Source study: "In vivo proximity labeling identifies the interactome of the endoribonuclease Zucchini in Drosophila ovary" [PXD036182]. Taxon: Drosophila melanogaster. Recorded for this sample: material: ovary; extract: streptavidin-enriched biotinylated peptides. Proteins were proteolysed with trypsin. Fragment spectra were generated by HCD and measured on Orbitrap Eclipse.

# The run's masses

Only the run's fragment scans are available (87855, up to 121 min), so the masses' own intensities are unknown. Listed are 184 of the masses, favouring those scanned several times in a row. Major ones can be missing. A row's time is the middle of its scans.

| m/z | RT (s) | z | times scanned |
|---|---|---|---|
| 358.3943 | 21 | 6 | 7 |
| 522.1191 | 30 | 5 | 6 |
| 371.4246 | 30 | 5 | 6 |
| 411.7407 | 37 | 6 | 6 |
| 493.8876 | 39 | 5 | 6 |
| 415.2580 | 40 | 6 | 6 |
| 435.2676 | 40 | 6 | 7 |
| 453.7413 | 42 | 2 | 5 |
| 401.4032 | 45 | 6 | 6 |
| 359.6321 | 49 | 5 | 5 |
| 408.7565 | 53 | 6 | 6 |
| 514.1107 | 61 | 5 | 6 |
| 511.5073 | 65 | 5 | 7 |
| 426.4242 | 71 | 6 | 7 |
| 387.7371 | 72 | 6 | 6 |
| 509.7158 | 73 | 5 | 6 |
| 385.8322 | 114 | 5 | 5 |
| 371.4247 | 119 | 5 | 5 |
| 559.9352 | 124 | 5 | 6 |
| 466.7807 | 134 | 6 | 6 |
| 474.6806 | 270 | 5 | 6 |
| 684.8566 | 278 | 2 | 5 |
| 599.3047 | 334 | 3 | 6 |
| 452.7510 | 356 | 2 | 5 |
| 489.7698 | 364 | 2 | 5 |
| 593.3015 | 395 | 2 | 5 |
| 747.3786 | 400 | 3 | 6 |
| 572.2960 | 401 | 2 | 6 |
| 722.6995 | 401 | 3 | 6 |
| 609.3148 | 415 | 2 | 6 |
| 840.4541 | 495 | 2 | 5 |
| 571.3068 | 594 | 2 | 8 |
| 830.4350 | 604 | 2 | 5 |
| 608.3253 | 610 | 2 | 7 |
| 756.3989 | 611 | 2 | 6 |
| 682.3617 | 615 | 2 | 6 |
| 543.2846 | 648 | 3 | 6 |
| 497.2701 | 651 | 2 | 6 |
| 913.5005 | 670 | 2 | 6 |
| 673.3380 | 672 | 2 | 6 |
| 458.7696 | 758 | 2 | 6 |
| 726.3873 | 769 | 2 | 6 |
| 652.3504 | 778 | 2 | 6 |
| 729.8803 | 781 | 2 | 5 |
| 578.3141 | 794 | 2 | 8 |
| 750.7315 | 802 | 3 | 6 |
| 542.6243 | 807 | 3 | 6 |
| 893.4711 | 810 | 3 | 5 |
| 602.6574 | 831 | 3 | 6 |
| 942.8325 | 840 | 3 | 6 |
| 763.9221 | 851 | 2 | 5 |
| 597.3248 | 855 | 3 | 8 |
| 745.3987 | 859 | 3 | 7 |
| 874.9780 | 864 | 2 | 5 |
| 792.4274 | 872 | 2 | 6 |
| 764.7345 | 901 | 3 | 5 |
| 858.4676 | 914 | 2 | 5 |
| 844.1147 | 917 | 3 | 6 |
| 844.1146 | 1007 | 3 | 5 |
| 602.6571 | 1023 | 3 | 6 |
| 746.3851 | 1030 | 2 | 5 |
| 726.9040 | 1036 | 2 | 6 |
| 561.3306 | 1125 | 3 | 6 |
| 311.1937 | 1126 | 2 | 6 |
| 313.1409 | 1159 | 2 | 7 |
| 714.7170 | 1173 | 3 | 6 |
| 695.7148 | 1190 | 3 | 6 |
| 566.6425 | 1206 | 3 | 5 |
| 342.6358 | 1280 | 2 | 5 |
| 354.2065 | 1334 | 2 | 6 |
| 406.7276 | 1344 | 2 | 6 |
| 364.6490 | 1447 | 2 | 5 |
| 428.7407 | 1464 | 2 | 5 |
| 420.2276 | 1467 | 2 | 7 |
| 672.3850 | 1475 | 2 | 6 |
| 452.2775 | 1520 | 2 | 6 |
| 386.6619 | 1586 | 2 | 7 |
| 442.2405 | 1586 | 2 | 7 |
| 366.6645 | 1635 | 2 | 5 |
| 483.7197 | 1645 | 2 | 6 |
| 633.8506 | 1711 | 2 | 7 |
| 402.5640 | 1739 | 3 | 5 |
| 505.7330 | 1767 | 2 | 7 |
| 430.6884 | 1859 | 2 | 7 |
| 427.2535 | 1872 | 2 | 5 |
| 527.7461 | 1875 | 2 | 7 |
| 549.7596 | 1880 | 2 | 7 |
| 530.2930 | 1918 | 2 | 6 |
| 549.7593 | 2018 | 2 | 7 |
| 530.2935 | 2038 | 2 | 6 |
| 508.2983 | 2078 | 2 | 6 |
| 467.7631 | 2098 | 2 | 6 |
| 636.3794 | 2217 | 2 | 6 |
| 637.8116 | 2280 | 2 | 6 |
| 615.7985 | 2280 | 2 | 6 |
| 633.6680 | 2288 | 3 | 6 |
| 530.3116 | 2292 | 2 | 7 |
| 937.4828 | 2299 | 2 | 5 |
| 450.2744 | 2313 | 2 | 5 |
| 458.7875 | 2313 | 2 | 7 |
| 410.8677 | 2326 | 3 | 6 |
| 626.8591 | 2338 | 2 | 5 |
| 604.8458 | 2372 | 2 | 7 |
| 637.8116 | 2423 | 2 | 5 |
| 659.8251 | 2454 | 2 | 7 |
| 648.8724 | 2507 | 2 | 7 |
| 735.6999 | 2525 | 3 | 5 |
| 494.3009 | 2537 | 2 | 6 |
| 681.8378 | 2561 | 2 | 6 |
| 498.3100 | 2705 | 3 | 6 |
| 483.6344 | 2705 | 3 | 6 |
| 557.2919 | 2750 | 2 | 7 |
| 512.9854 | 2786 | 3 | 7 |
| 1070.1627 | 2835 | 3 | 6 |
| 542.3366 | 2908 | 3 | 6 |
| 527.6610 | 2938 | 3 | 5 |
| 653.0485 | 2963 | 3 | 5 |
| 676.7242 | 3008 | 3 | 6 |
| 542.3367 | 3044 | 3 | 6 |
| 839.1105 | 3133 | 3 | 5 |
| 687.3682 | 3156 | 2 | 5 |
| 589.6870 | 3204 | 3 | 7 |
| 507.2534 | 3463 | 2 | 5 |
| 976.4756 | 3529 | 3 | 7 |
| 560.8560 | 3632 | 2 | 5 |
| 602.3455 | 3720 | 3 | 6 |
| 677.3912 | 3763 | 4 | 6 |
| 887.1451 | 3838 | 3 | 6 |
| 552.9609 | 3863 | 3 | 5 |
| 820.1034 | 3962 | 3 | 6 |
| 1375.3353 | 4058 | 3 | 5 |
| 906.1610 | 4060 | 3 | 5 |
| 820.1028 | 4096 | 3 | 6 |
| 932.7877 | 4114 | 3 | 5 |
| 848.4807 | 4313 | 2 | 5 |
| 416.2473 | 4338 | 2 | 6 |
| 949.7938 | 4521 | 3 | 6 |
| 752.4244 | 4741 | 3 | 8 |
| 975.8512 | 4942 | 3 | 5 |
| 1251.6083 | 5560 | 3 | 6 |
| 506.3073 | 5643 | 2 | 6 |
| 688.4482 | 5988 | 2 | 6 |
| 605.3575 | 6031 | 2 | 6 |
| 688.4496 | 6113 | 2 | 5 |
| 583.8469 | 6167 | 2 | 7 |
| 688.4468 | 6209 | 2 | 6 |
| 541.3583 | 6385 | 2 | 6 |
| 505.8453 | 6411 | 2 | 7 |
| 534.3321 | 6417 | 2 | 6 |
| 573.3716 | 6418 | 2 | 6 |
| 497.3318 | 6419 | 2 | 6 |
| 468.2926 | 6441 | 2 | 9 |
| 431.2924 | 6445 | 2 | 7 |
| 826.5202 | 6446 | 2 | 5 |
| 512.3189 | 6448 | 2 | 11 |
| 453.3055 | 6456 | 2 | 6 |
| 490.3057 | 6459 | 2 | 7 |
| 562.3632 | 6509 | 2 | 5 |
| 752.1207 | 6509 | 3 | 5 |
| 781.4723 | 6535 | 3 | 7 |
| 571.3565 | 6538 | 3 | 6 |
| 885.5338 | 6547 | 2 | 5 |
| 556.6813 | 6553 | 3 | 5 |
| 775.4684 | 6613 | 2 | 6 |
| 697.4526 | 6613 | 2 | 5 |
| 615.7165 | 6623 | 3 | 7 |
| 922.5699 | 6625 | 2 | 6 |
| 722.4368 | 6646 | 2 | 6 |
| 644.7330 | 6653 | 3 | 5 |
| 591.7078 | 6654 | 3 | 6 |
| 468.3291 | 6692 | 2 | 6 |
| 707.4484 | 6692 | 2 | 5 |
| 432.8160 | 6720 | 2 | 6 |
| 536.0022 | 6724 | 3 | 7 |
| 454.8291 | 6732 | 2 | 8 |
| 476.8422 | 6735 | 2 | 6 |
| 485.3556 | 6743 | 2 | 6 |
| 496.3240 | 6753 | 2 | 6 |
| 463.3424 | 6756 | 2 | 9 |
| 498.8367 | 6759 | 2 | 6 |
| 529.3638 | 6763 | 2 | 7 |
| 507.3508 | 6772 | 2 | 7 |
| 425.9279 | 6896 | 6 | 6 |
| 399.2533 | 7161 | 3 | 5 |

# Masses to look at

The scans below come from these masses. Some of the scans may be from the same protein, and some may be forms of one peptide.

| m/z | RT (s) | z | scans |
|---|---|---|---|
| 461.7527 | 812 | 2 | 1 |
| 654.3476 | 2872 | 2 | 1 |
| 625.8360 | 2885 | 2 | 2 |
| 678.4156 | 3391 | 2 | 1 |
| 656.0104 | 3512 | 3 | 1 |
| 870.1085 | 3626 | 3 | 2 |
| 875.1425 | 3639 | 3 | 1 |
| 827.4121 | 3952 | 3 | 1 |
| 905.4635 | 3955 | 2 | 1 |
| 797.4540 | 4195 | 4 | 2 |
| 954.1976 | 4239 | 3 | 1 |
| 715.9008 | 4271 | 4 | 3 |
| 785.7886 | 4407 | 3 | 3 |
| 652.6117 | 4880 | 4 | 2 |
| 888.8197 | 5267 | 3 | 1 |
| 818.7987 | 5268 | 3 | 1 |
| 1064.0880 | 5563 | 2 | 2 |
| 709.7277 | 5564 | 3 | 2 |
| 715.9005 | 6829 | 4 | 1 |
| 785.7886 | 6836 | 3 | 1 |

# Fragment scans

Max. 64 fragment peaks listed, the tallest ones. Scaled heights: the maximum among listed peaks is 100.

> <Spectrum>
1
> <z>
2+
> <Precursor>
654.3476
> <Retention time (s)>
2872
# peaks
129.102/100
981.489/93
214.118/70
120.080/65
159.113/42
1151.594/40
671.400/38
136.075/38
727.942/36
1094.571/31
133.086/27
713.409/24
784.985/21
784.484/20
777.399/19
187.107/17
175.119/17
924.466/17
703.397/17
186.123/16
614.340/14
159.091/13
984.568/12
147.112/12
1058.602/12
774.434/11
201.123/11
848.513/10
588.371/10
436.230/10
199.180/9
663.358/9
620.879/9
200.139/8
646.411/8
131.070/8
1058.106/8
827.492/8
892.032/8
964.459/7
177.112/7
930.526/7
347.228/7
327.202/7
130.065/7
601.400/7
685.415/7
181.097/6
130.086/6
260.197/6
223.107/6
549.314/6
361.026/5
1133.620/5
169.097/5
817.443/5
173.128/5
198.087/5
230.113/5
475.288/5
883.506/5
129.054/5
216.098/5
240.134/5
Fragment annotation: Imm-F 120.08 | a1 129.10 | y1 175.12 | a2 186.12 | b2 214.12 | b3 327.20 | y3 436.23 | y4 549.31 | y5 663.36 | y6 777.40 | y7 924.47 | y8-NH3 964.46 | y8 981.49 | y9 1094.57 | y10 1151.59
Candidate sequences:
1) [+57.0215]-VGIGFNNIFNR - 85%
Source protein: LD30155p (lost, Q9VN21)

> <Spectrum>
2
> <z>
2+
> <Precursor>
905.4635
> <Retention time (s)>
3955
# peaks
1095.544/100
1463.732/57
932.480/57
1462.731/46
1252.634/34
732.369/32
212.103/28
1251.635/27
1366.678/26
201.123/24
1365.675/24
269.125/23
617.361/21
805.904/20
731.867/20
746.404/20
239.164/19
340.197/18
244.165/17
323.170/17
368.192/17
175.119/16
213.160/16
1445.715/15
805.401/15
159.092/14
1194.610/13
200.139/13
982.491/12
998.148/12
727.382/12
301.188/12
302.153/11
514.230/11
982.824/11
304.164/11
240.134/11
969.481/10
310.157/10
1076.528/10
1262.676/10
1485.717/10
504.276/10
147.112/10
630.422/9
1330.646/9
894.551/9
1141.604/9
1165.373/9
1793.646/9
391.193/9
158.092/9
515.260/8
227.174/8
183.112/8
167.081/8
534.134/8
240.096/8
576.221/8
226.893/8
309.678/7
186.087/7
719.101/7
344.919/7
Fragment annotation: y1-NH3 158.09 | Imm-W 159.09 | y1 175.12 | b2-H2O 183.11 | b2 201.12 | internal-PN 212.10 | internal-LL 227.17 | internal-PNG 269.13 | y2 304.16 | internal-PNGV 368.19 | y3 391.19 | y4 504.28 | y5 617.36 | y12++ 731.87 | y12++ isotope 732.37 | y6 746.40 | y13++ 805.40 | y13++ isotope 805.90 | y7 932.48 | y8 1095.54 | y9 1194.61 | y10 1251.64 | y10 isotope 1252.63 | y11 1365.68 | y11 isotope 1366.68 | y12-NH3 1445.72 | y12 1462.73 | y12 isotope 1463.73
Candidate sequences:
1) LSFPNGVYWELLSER - 99%
Source protein: LD30155p (lost, Q9VN21)

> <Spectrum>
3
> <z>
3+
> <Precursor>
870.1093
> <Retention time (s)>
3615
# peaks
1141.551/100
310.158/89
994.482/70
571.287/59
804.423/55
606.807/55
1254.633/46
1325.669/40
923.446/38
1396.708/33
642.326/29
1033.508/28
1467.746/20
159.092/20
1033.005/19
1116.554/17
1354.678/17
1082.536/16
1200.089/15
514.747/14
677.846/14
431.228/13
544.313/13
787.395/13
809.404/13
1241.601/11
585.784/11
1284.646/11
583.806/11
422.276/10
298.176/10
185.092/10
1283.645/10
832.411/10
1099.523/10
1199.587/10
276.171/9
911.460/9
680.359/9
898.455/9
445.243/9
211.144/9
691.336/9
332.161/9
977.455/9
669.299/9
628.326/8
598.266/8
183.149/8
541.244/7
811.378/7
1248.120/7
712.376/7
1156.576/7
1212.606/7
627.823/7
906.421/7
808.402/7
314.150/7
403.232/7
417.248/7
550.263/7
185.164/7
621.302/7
Fragment annotation: a2 183.15 | internal-PS 185.09 | b2 211.14 | internal-FK 276.17 | b3 298.18 | internal-PSF-H2O 314.15 | internal-PSF 332.16 | internal-AALF 403.23 | a4 417.25 | y3 422.28 | internal-PSFV 431.23 | b4 445.24 | internal-ADK[+226.0776] 541.24 | b5 544.31 | b9++ 571.29 | internal-GADK[+226.0776] 598.27 | b10++ 606.81 | y10++ 627.82 | y10++ isotope 628.33 | b11++ 642.33 | b12++ 677.85 | y5 680.36 | b8 787.40 | y6 809.40 | y21+++ 832.41 | y7-NH3 906.42 | y14++ 911.46 | y7 923.45 | y8-NH3 977.46 | y8 994.48 | y17++ 1033.01 | y17++ isotope 1033.51 | y18++ 1082.54 | y20++ 1199.59 | y20++ isotope 1200.09 | b10 1212.61 | y21++ 1248.12 | y10 1254.63 | b11 1283.65 | b11 isotope 1284.65 | y11 1325.67 | b12 1354.68 | y12 1396.71
Candidate sequences:
1) IPSFVGADK[+226.0776]AAALFANEEEFKK - 70%
Source protein: LD30155p (lost, Q9VN21), if the peptide is right

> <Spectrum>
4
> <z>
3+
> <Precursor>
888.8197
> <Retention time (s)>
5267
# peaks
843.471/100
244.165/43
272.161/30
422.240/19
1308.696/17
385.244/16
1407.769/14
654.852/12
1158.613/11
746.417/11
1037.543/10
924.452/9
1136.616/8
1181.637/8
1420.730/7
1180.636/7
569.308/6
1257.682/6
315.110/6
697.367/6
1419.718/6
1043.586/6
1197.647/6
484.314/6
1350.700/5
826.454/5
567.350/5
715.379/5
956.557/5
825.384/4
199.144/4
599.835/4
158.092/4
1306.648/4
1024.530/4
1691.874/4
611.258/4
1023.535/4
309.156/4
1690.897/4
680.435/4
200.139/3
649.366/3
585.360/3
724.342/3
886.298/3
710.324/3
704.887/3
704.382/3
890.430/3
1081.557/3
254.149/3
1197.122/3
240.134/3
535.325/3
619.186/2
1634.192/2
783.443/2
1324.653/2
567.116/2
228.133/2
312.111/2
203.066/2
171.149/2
Fragment annotation: internal-VV-CO 171.15 | internal-VV 199.14 | internal-QV-CO 200.14 | internal-DS 203.07 | internal-QV 228.13 | a2 244.17 | b2-H2O 254.15 | b2 272.16 | internal-PPN 309.16 | b3 385.24 | y3 422.24 | b4 484.31 | y4 535.33 | b5-H2O 567.35 | internal-PPNLF 569.31 | b5 585.36 | y5 649.37 | b11++ 654.85 | b6-H2O 680.44 | internal-PPNLFQ 697.37 | b12++ 704.38 | b12++ isotope 704.89 | y6 746.42 | y7 843.47 | y8 956.56 | y9 1043.59 | y10 1158.61 | b10 1180.64 | b10 isotope 1181.64 | y11 1257.68 | b11 1308.70 | b12 1407.77 | b15-NH3 1691.87
Candidate sequences:
1) [+57.0215]-TIIVTIVHDMQVVDSLPPNLFQK - 70%
Source protein: LD30155p (lost, Q9VN21), if the peptide is right

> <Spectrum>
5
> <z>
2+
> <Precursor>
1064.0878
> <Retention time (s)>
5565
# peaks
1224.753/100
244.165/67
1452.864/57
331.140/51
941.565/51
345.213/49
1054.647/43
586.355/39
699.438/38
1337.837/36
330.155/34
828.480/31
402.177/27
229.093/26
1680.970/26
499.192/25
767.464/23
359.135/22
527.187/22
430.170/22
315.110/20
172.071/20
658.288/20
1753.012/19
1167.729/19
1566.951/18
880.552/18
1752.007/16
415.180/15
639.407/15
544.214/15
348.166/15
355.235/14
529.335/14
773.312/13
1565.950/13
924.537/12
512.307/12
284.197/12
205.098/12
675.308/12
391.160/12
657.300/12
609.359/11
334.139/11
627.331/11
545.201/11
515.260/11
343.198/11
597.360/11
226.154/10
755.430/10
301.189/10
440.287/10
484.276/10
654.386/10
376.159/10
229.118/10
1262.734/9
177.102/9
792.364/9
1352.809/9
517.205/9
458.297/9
Fragment annotation: b2 172.07 | internal-GF-CO 177.10 | internal-GF 205.10 | y2-H2O 226.15 | b3 229.09 | internal-DL 229.12 | y2 244.17 | internal-IGL 284.20 | internal-FAD 334.14 | internal-GAIT 343.20 | y3 345.21 | a4 348.17 | internal-LGAI 355.24 | b4-NH3 359.14 | b4 376.16 | internal-GFAD 391.16 | internal-ADLD 415.18 | b5-NH3 430.17 | y4-H2O 440.29 | y4 458.30 | y5-NH3 512.31 | y5 529.34 | b6-H2O 544.21 | b6-NH3 545.20 | y6 586.36 | b7-H2O 657.30 | b7 675.31 | y7 699.44 | b8-NH3 773.31 | y8 828.48 | y9-NH3 924.54 | y9 941.57 | y10 1054.65 | y11 1167.73 | y12 1224.75 | y13 1337.84 | y14 1452.86 | y15 1565.95 | y15 isotope 1566.95 | y16 1680.97 | y17 1752.01 | y17 isotope 1753.01
Candidate sequences:
1) GNGFADLDIGLLIELGAITPK - 99%
Source protein: LD30155p (lost, Q9VN21)

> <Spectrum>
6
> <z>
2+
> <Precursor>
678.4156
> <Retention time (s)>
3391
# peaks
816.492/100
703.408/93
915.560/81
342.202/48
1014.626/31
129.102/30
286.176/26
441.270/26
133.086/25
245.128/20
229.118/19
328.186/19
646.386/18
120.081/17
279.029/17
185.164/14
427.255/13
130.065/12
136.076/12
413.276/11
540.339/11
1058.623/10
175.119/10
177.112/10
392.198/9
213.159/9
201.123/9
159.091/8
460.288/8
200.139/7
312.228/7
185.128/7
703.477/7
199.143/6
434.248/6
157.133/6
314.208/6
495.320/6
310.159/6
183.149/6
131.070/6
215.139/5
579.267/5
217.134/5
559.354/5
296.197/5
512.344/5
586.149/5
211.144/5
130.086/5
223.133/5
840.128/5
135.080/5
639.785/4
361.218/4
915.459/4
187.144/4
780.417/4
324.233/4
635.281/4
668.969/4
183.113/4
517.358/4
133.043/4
Fragment annotation: y1 175.12 | internal-IV-CO 185.16 | internal-VV 199.14 | a2 201.12 | internal-IV 213.16 | b2 229.12 | internal-SVV 286.18 | internal-IVV 312.23 | a3 314.21 | internal-DIV 328.19 | b3 342.20 | y3 361.22 | a4 413.28 | internal-DIVV 427.26 | b4 441.27 | y4 460.29 | a5 512.34 | b5 540.34 | y5 559.35 | y6 646.39 | y7 703.41 | y8 816.49 | y9 915.56 | y10 1014.63
Candidate sequences:
1) LDIVVIGSVVVSR - 99%
Source protein: LD30155p (lost, Q9VN21)

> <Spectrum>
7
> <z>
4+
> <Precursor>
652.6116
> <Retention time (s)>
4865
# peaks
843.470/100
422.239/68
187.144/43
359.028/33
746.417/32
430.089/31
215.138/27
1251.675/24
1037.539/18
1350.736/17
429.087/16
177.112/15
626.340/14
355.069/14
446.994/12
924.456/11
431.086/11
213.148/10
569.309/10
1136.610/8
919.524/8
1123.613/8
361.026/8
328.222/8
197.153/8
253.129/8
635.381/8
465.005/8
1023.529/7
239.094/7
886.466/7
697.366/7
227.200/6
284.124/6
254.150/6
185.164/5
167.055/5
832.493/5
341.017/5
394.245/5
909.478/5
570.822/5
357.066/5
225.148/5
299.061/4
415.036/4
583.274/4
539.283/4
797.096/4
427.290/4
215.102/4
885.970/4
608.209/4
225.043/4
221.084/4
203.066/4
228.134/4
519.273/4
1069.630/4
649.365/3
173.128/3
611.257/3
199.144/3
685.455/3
Fragment annotation: a2 187.14 | internal-VV 199.14 | internal-DS 203.07 | internal-VD 215.10 | b2 215.14 | internal-QV 228.13 | b3 328.22 | y3 422.24 | b4 427.29 | internal-PPNLF 569.31 | b11++ 626.34 | y5 649.37 | internal-PPNLFQ 697.37 | y6 746.42 | y7 843.47 | b10 1123.61 | b11 1251.68 | b12 1350.74
Candidate sequences:
1) TIIVTIVHDMQVVDSLPPNLFQK - 90%
Source protein: LD30155p (lost, Q9VN21)

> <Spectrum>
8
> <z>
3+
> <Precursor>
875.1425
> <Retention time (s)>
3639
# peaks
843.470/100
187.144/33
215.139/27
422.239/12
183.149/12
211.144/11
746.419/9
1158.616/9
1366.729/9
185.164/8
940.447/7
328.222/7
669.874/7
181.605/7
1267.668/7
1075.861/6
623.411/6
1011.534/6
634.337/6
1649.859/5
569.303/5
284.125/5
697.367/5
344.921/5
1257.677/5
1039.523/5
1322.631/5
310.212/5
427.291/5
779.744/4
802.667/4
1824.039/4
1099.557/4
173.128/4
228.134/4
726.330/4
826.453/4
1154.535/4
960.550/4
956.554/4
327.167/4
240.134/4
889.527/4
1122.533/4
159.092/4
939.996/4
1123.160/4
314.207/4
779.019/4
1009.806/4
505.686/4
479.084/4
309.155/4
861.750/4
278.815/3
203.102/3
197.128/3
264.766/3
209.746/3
Against scan 7, this peptide measures about 15.99 Da heavier. The peaks in common include scan 7's b2, b3, b4, y3, y6 and y7. Shifted by that mass, divided by the ion's charge: scan 7's b11 to 1267.67, b11++ to 634.34, b12 to 1366.73.
Fragment annotation: internal-LP-CO 183.15 | a2 187.14 | b2-H2O 197.13 | internal-LP 211.14 | b2 215.14 | internal-QV 228.13 | internal-PPN 309.16 | b3-H2O 310.21 | internal-IVT 314.21 | b3 328.22 | y3 422.24 | b4 427.29 | internal-PPNLF 569.30 | b6-H2O 623.41 | b11++ 634.34 | y12-H2O++ 669.87 | internal-PPNLFQ 697.37 | y6 746.42 | y7 843.47 | y8 956.55 | y10 1158.62 | y11 1257.68 | b11 1267.67 | b12 1366.73 | b15-H2O 1649.86
Candidate sequences:
1) TIIVTIVHDM[+15.9949]QVVDSLPPNLFQK - 90%
Source protein: LD30155p (lost, Q9VN21)

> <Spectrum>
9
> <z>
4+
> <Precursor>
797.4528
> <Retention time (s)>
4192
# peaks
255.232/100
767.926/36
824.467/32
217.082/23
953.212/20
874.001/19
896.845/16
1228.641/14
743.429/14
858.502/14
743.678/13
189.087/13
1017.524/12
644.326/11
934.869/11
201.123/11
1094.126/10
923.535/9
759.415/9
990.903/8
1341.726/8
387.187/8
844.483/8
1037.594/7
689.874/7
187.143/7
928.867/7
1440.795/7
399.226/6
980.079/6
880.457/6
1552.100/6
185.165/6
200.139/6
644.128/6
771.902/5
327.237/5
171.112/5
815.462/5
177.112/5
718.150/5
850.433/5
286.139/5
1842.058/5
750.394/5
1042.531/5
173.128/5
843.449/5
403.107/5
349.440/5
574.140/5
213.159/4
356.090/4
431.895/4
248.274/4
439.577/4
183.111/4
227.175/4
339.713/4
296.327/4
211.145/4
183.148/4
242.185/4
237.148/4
Fragment annotation: a2 189.09 | b2 217.08 | internal-GLD 286.14 | b4 387.19 | internal-IGLD 399.23 | y28++++ 743.43 | y28++++ isotope 743.68 | y14-NH3++ 759.42 | y14++ 767.93 | y15-H2O++ 815.46 | y15++ 824.47 | y16++ 874.00 | y17++ 923.54 | y27+++ 953.21 | y18++ 980.08 | y28+++ 990.90 | y19++ 1037.59 | y20++ 1094.13 | b12 1228.64 | b13 1341.73 | b14 1440.80
Candidate sequences:
1) SEIGLDSGLKLDIVVIGSVVVSREGYRIGR - 90%
Source protein: LD30155p (lost, Q9VN21)

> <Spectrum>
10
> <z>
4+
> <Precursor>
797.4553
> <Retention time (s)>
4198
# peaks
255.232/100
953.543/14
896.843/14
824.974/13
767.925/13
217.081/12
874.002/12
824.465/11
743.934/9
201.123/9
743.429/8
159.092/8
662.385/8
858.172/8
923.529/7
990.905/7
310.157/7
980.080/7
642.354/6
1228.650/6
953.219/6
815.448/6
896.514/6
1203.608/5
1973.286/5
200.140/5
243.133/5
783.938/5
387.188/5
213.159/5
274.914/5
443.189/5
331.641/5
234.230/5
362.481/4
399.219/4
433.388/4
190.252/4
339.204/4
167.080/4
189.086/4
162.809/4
Same precursor as scan 9 and at about the same time. The peaks in common include scan 9's y14++, y15++, y16++, y17++, y18++, y27+++, y28+++ and y28++++.
Fragment annotation: a2 189.09 | b2 217.08 | b4 387.19 | y28++++ 743.43 | y14++ 767.93 | y15-H2O++ 815.45 | y15++ 824.47 | y15++ isotope 824.97 | y24+++ 858.17 | y16++ 874.00 | y25+++ 896.51 | y25+++ isotope 896.84 | y17++ 923.53 | y27+++ 953.22 | y18++ 980.08 | y28+++ 990.91 | b12 1228.65
Candidate sequences:
1) SEIGLDSGLKLDIVVIGSVVVSREGYRIGR - 90%
Source protein: LD30155p (lost, Q9VN21)

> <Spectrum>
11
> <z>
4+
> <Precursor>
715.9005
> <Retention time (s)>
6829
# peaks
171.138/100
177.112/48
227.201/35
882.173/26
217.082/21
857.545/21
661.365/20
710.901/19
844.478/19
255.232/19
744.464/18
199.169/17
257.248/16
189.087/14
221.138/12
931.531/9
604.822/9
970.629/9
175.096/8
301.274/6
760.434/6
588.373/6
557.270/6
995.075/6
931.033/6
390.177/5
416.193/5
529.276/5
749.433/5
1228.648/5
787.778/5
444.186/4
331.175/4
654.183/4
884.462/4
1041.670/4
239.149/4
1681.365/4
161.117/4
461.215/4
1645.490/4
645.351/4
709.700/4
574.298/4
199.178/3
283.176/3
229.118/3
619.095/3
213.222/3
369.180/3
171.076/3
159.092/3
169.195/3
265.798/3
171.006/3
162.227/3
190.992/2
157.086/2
Compared with scan 9, this peptide measures about 326.21 Da lighter. Recurring here: scan 9's b2 and b12. Shifted by that mass, divided by the ion's charge: that scan's y14++ to 604.82 (y11++ here), y15++ to 661.37 (y12++ here), y16++ to 710.90 (y13++ here), y17++ to 760.43 (y14++ here), y20++ to 931.03 (y17++ here).
Fragment annotation: a2 189.09 | b2 217.08 | b4-H2O 369.18 | y11++ 604.82 | y12++ 661.37 | y13++ 710.90 | y21+++ 749.43 | y14++ 760.43 | y22+++ 787.78 | y24+++ 844.48 | y25+++ 882.17 | y17++ 931.03 | y17++ isotope 931.53 | y18++ 995.08 | b12 1228.65
Candidate sequences:
1) SEIGLDSGLKLDIVVIGSVVVSREGYR - 90%
Source protein: LD30155p (lost, Q9VN21)

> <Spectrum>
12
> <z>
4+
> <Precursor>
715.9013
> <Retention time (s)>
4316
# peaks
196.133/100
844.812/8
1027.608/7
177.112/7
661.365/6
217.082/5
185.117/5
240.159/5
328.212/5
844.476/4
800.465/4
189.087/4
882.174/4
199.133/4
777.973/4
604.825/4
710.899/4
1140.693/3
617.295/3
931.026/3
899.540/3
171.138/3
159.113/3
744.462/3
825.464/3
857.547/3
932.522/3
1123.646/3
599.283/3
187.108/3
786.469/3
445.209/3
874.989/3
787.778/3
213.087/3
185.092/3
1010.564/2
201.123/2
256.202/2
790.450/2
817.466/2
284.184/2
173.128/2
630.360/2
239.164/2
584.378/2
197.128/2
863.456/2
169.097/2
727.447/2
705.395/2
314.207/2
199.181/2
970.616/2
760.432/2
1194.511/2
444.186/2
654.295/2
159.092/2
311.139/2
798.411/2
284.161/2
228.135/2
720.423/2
Same precursor as scan 11, but 42 min earlier. Shared peaks include scan 11's y11++, y12++, y13++, y14++, y17++, y22+++, y24+++ and y25+++.
Fragment annotation: a2 189.09 | b2 217.08 | y11++ 604.83 | y12++ 661.37 | y13++ 710.90 | y20+++ 720.42 | y14++ 760.43 | y22+++ 787.78 | y23+++ 825.46 | y24+++ 844.48 | y24+++ isotope 844.81 | y25+++ 882.17 | y17++ 931.03 | y21++ 1123.65
Candidate sequences:
1) SEIGLDSGLKLDIVVIGSVVVSREGYR - 90%
Source protein: LD30155p (lost, Q9VN21)

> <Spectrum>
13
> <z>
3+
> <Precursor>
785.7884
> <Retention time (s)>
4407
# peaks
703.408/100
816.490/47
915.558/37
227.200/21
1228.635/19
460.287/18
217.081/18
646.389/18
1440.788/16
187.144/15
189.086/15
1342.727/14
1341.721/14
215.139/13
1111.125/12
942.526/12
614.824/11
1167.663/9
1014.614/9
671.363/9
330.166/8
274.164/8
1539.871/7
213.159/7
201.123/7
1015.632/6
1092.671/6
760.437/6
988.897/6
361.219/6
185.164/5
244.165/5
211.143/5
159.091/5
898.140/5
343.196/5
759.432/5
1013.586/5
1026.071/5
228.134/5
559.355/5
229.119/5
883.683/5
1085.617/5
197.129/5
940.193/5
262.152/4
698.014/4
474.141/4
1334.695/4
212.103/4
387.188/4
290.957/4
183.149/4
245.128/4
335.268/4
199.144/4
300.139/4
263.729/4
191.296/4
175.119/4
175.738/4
Relative to scan 9, this peptide measures about 831.44 Da lighter. Recurring here: scan 9's b2, b4, b12, b13 and b14.
Fragment annotation: y1 175.12 | internal-IV-CO 185.16 | a2 189.09 | internal-VV 199.14 | internal-LD-CO 201.12 | internal-IV 213.16 | b2 217.08 | internal-LD 229.12 | y2-NH3 245.13 | y2 262.15 | b3 330.17 | y7-H2O++ 343.20 | y3 361.22 | b4 387.19 | y4 460.29 | y5 559.36 | b12++ 614.82 | y6 646.39 | b13++ 671.36 | y7 703.41 | y8 816.49 | y9 915.56 | y20++ 1013.59 | y10 1014.61 | b12 1228.64 | b13 1341.72 | b13 isotope 1342.73 | b14 1440.79 | b15 1539.87
Candidate sequences:
1) SEIGLDSGLKLDIVVIGSVVVSR - 99%
Source protein: LD30155p (lost, Q9VN21)

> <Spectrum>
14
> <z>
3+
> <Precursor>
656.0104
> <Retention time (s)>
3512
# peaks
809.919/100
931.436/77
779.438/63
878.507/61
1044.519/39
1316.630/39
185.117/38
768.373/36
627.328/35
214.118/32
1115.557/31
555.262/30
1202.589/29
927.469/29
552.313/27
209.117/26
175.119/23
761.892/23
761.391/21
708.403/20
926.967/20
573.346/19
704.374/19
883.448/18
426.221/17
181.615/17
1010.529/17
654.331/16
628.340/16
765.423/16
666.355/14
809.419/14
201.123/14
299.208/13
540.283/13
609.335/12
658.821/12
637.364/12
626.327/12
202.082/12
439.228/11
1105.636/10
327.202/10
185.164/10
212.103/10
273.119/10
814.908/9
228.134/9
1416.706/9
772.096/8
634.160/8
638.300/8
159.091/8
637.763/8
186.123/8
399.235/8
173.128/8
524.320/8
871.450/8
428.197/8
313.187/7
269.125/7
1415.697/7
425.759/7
Relative to scan 2, this peptide measures about 156.10 Da heavier. The peaks in common include that scan's b2 and y1. Shifted by that mass, divided by the ion's charge: scan 2's y12++ to 809.92 (y13++ here), y13++ to 883.45 (y14++ here).
Fragment annotation: Imm-W 159.09 | a2 173.13 | y1 175.12 | b2 201.12 | y13+++ 540.28 | y9++ 626.33 | y11++ 704.37 | y12++ 761.39 | y12++ isotope 761.89 | y13++ 809.92 | y14++ 883.45 | y15++ 926.97 | y15++ isotope 927.47
Candidate sequences:
1) LSFPNGVYWELLSERR - 90%
Source protein: LD30155p (lost, Q9VN21)

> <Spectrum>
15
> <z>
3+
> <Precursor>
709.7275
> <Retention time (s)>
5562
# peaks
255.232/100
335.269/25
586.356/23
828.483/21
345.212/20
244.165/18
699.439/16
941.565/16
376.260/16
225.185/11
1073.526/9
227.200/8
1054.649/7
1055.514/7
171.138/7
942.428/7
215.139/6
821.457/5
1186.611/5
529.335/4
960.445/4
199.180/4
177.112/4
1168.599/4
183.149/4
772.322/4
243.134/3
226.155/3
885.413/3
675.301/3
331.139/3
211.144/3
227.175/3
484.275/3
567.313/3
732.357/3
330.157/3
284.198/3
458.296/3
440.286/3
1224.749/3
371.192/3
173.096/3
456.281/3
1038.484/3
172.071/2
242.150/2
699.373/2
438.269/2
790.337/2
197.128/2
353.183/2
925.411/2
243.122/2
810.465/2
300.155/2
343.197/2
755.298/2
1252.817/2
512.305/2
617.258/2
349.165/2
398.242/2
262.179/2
The same neutral mass as scan 5, at another charge and at about the same time. Recurring here: scan 5's y4, y5, y6, y7, y8, y9, y10 and y12.
Fragment annotation: b2 172.07 | internal-IT-H2O 197.13 | internal-LL-CO 199.18 | internal-IT 215.14 | y2-H2O 226.16 | internal-LL 227.18 | internal-LGA 242.15 | internal-IE 243.13 | y2 244.17 | internal-IGL 284.20 | internal-ADL 300.16 | internal-GAIT 343.20 | y3 345.21 | internal-ELGA 371.19 | y4-H2O 440.29 | y4 458.30 | y5-NH3 512.31 | y5 529.34 | y6 586.36 | y7 699.44 | b8-H2O 772.32 | b8 790.34 | y8-H2O 810.47 | y8 828.48 | b9-H2O 885.41 | y9 941.57 | b10-H2O 942.43 | b10 960.45 | y10 1054.65 | b11-H2O 1055.51 | b11 1073.53 | b12-H2O 1168.60 | b12 1186.61 | y12 1224.75
Candidate sequences:
1) GNGFADLDIGLLIELGAITPK - 99%
Source protein: LD30155p (lost, Q9VN21)

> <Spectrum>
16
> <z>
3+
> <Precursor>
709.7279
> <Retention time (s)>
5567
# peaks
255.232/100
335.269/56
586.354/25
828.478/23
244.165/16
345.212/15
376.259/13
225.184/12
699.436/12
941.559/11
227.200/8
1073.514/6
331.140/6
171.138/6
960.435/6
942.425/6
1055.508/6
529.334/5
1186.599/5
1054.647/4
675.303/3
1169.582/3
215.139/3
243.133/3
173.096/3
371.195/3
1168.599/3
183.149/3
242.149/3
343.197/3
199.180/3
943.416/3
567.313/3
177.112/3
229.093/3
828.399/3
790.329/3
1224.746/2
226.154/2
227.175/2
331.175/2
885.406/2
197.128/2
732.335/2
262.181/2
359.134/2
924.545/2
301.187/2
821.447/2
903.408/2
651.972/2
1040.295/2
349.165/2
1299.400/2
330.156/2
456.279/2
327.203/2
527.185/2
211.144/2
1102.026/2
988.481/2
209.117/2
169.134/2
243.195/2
Same neutral mass as scan 5, at another charge and at about the same time. Recurring here: scan 5's y3, y5, y6, y7, y8, y9, y10 and y12.
Fragment annotation: y2-H2O 226.15 | b3 229.09 | internal-LGA 242.15 | y2 244.17 | y3-H2O 327.20 | internal-GAIT 343.20 | y3 345.21 | b4-NH3 359.13 | y5 529.33 | y6 586.35 | b7 675.30 | y7 699.44 | b8 790.33 | y8 828.48 | b9-H2O 885.41 | b9 903.41 | y9-NH3 924.55 | y9 941.56 | b10-H2O 942.43 | b10-NH3 943.42 | b10 960.44 | y10 1054.65 | b11-H2O 1055.51 | b11 1073.51 | b12-H2O 1168.60 | b12-NH3 1169.58 | b12 1186.60 | y12 1224.75
Candidate sequences:
1) GNGFADLDIGLLIELGAITPK - 99%
Source protein: LD30155p (lost, Q9VN21)

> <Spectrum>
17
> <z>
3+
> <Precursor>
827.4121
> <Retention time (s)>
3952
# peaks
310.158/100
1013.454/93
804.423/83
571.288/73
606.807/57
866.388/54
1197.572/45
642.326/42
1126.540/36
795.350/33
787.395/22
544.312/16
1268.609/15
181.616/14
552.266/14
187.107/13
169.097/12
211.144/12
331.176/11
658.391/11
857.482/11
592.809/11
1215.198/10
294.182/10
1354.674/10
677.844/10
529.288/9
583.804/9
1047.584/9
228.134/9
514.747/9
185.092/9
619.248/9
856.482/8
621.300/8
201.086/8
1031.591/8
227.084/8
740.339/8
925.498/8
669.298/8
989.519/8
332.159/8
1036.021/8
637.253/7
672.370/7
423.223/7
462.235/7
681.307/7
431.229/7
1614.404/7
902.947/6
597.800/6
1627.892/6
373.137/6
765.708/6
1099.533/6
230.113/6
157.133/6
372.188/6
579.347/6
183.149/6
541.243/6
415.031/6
Fragment annotation: a2 183.15 | internal-PS 185.09 | b2 211.14 | internal-VGA 228.13 | y2 294.18 | internal-PSF 332.16 | internal-NEE 373.14 | y3 423.22 | internal-PSFV 431.23 | internal-ADK[+226.0776] 541.24 | b5 544.31 | y4 552.27 | b9++ 571.29 | b10-H2O++ 597.80 | b10++ 606.81 | b11++ 642.33 | b7 672.37 | b12++ 677.84 | y5 681.31 | b8 787.40 | y6 795.35 | y7 866.39 | y8 1013.45 | y9 1126.54 | y10 1197.57 | y11 1268.61 | b12 1354.67
Candidate sequences:
1) IPSFVGADK[+226.0776]AAALFANEEEFK - 90%
Source protein: LD30155p (lost, Q9VN21)

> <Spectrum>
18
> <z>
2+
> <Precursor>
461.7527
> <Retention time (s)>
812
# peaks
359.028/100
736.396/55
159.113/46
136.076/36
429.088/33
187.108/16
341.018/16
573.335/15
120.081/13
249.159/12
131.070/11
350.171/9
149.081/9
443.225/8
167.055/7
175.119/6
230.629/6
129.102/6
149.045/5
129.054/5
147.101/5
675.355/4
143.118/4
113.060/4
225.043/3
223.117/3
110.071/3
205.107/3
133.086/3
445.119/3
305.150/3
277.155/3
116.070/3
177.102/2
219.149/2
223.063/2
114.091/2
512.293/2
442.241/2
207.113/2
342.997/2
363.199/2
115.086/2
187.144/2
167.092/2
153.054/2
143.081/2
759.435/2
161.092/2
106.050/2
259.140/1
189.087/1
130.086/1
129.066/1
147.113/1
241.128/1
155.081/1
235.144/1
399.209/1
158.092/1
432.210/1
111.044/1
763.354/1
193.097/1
Fragment annotation: Imm-Y 136.08 | y1-NH3 158.09 | a2 159.11 | internal-ST-CO 161.09 | y1 175.12 | b2 187.11 | internal-ST 189.09 | y4++ 230.63 | internal-YL-CO 249.16 | y2-NH3 259.14 | internal-YL 277.16 | b3 350.17 | y3 363.20 | y4-H2O 442.24 | y4-NH3 443.23 | y5 573.34 | y6 736.40
Candidate sequences:
1) SVYLPSTR - 99%
Source protein: LD30155p (lost, Q9VN21)

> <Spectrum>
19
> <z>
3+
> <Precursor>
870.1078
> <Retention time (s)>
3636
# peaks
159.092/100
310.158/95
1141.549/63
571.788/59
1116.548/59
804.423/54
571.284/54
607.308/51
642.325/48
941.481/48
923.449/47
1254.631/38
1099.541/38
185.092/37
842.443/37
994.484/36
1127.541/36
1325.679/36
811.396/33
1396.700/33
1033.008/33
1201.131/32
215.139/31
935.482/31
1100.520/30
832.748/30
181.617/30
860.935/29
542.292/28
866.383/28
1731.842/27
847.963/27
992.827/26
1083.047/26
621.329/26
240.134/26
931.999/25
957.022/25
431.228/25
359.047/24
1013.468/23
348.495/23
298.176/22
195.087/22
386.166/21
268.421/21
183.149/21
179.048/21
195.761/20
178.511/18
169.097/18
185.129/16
Fragment annotation: a2 183.15 | b3 298.18 | internal-PSFV 431.23 | b9++ 571.28 | b9++ isotope 571.79 | b11++ 642.33 | y7 923.45 | y8 994.48 | y17++ 1033.01 | b9 1141.55 | y10 1254.63 | y11 1325.68 | y12 1396.70
Candidate sequences:
1) IPSFVGADK[+226.0776]AAALFANEEEFKK - 35%
Source protein: LD30155p (lost, Q9VN21), if the peptide is right

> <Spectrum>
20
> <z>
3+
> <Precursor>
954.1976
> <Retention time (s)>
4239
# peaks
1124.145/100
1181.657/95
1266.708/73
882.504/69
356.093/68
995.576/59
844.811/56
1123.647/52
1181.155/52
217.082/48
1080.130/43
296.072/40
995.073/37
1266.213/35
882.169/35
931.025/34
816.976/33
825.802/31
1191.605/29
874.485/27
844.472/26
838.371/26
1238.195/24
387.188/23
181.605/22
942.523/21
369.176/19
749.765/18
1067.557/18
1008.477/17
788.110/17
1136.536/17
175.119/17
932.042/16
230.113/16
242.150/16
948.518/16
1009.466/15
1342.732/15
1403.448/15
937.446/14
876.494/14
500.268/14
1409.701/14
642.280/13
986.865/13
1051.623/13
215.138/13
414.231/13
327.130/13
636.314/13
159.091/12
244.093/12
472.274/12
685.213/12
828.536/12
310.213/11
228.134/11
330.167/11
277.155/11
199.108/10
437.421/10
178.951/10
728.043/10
Same neutral mass as scan 11, in a different charge state, but 43 min earlier. The peaks in common include that scan's b2, y17++, y18++, y24+++ and y25+++.
Fragment annotation: y1 175.12 | b2 217.08 | b3 330.17 | b4-H2O 369.18 | b4 387.19 | a5 472.27 | b5 500.27 | y15++ 816.98 | y24+++ 844.47 | y24+++ isotope 844.81 | y16++ 874.49 | y25+++ 882.17 | y25+++ isotope 882.50 | y17++ 931.03 | precursor-NH3+++ 948.52 | y18++ 995.07 | y18++ isotope 995.58 | y19++ 1051.62 | y20++ 1080.13 | y21++ 1123.65 | y21++ isotope 1124.15 | y22++ 1181.16 | y22++ isotope 1181.66 | y11-NH3 1191.61 | y24++ 1266.21 | y24++ isotope 1266.71
Candidate sequences:
1) SEIGLDSGLKLDIVVIGSVVVSREGYR - 90%
Source protein: LD30155p (lost, Q9VN21)

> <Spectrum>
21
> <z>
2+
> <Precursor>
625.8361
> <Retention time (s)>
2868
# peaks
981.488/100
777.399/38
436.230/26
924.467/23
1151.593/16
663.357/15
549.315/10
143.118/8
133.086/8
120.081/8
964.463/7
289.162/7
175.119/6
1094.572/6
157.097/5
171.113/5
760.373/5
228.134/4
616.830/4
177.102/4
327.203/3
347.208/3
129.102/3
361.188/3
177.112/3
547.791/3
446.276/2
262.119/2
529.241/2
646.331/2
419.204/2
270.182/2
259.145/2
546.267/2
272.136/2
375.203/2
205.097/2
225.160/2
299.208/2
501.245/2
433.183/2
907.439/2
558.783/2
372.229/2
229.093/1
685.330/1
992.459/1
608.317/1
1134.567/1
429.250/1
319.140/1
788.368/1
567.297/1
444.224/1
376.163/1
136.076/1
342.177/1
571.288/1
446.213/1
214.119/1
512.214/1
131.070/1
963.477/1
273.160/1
Against scan 1, the neutral mass is about 57.02 Da lighter. Recurring here: scan 1's y3, y4, y5, y6, y7, y8, y9 and y10. Moved by the same mass: that scan's b2 to 157.10, b3 to 270.18.
Fragment annotation: Imm-F 120.08 | a2 129.10 | internal-GI-CO 143.12 | b2 157.10 | internal-GI 171.11 | y1 175.12 | internal-GF-CO 177.10 | internal-GF 205.10 | internal-NI 228.13 | internal-NN 229.09 | internal-FN 262.12 | b3 270.18 | y2-NH3 272.14 | y2 289.16 | a4 299.21 | internal-GFN 319.14 | b4 327.20 | internal-NNI 342.18 | internal-NIF 375.20 | internal-FNN 376.16 | y3-NH3 419.20 | internal-GFNN 433.18 | y3 436.23 | y9++ 547.79 | y4 549.32 | b6-NH3 571.29 | precursor-H2O++ 616.83 | y5-NH3 646.33 | y5 663.36 | b7-NH3 685.33 | y6-NH3 760.37 | y6 777.40 | y7-NH3 907.44 | y7 924.47 | y8-NH3 964.46 | y8 981.49 | y9 1094.57 | y10-NH3 1134.57 | y10 1151.59
Candidate sequences:
1) VGIGFNNIFNR - 99%
Source protein: LD30155p (lost, Q9VN21)

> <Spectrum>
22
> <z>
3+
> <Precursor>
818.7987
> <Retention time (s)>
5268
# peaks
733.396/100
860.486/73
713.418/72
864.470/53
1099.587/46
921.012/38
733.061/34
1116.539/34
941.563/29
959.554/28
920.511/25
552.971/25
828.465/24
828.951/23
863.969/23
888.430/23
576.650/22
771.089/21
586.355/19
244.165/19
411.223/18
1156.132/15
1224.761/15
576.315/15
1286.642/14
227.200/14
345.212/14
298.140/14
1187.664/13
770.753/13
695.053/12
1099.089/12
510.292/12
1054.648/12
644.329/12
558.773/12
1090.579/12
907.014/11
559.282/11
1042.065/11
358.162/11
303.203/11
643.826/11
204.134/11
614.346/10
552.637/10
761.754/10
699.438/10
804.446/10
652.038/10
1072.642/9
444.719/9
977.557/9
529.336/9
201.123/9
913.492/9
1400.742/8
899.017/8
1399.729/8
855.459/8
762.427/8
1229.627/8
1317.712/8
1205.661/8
Fragment annotation: y2 244.17 | y3 345.21 | b9++ 444.72 | y5 529.34 | b11++ 558.77 | y6 586.36 | b13++ 643.83 | b13++ isotope 644.33 | y7 699.44 | b16-H2O++ 804.45 | b9 888.43 | y9 941.56 | y10 1054.65 | b11 1116.54 | y12 1224.76 | b12 1229.63 | b13 1286.64 | b14 1399.73 | b14 isotope 1400.74
Candidate sequences:
1) IGRGNGFADLDIGLLIELGAITPK at M+1 - 90%
Source protein: LD30155p (lost, Q9VN21)

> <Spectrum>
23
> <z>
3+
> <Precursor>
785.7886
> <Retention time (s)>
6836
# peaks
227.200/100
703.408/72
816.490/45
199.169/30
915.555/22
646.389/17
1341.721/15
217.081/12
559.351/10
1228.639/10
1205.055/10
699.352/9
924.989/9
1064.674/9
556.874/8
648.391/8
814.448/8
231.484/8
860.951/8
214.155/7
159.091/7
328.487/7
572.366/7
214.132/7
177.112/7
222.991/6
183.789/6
Same precursor as scan 13, but 40 min later. Recurring here: that scan's b2, b12, b13, y5, y6, y7, y8 and y9.
Fragment annotation: b2 217.08 | y5 559.35 | y6 646.39 | y7 703.41 | y8 816.49 | y9 915.56 | b12 1228.64 | b13 1341.72
Candidate sequences:
1) SEIGLDSGLKLDIVVIGSVVVSR - 90%
Source protein: LD30155p (lost, Q9VN21)

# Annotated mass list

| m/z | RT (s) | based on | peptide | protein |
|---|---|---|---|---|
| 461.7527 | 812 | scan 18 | SVYLPSTR | lost |
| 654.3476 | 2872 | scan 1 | [+57.0215]-VGIGFNNIFNR | lost |
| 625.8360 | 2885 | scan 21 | VGIGFNNIFNR | lost |
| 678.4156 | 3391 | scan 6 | LDIVVIGSVVVSR | lost |
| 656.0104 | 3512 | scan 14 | LSFPNGVYWELLSERR | lost |
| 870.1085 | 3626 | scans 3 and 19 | IPSFVGADK[+226.0776]AAALFANEEEFKK (uncertain) | lost, if the peptide is right |
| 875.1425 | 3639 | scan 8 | TIIVTIVHDM[+15.9949]QVVDSLPPNLFQK | lost |
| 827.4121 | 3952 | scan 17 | IPSFVGADK[+226.0776]AAALFANEEEFK | lost |
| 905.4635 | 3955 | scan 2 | LSFPNGVYWELLSER | lost |
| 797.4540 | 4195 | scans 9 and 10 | SEIGLDSGLKLDIVVIGSVVVSREGYRIGR | lost |
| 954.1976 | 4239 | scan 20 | SEIGLDSGLKLDIVVIGSVVVSREGYR | lost |
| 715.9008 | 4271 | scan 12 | SEIGLDSGLKLDIVVIGSVVVSREGYR | lost |
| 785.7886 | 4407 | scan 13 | SEIGLDSGLKLDIVVIGSVVVSR | lost |
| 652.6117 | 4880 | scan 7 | TIIVTIVHDMQVVDSLPPNLFQK | lost |
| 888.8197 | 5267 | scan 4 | [+57.0215]-TIIVTIVHDMQVVDSLPPNLFQK (uncertain) | lost, if the peptide is right |
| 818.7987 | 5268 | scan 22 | IGRGNGFADLDIGLLIELGAITPK at M+1 | lost |
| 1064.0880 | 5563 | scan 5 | GNGFADLDIGLLIELGAITPK | lost |
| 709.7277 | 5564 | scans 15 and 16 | GNGFADLDIGLLIELGAITPK | lost |
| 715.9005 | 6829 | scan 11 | SEIGLDSGLKLDIVVIGSVVVSREGYR | lost |
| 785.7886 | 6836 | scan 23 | SEIGLDSGLKLDIVVIGSVVVSR | lost |

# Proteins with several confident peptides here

- Scans 1, 2, 5, 6, 7, 8, 9, 10, 11, 12, 13, 14, 15, 16, 17, 18, 20, 21, 22 and 23: 12 peptides of LD30155p (lost, Q9VN21). These scans cover residues 50-81, 107-114, 148-221 and 242-257 of its 545 residues. Scans 3, 4 and 19 may belong here too.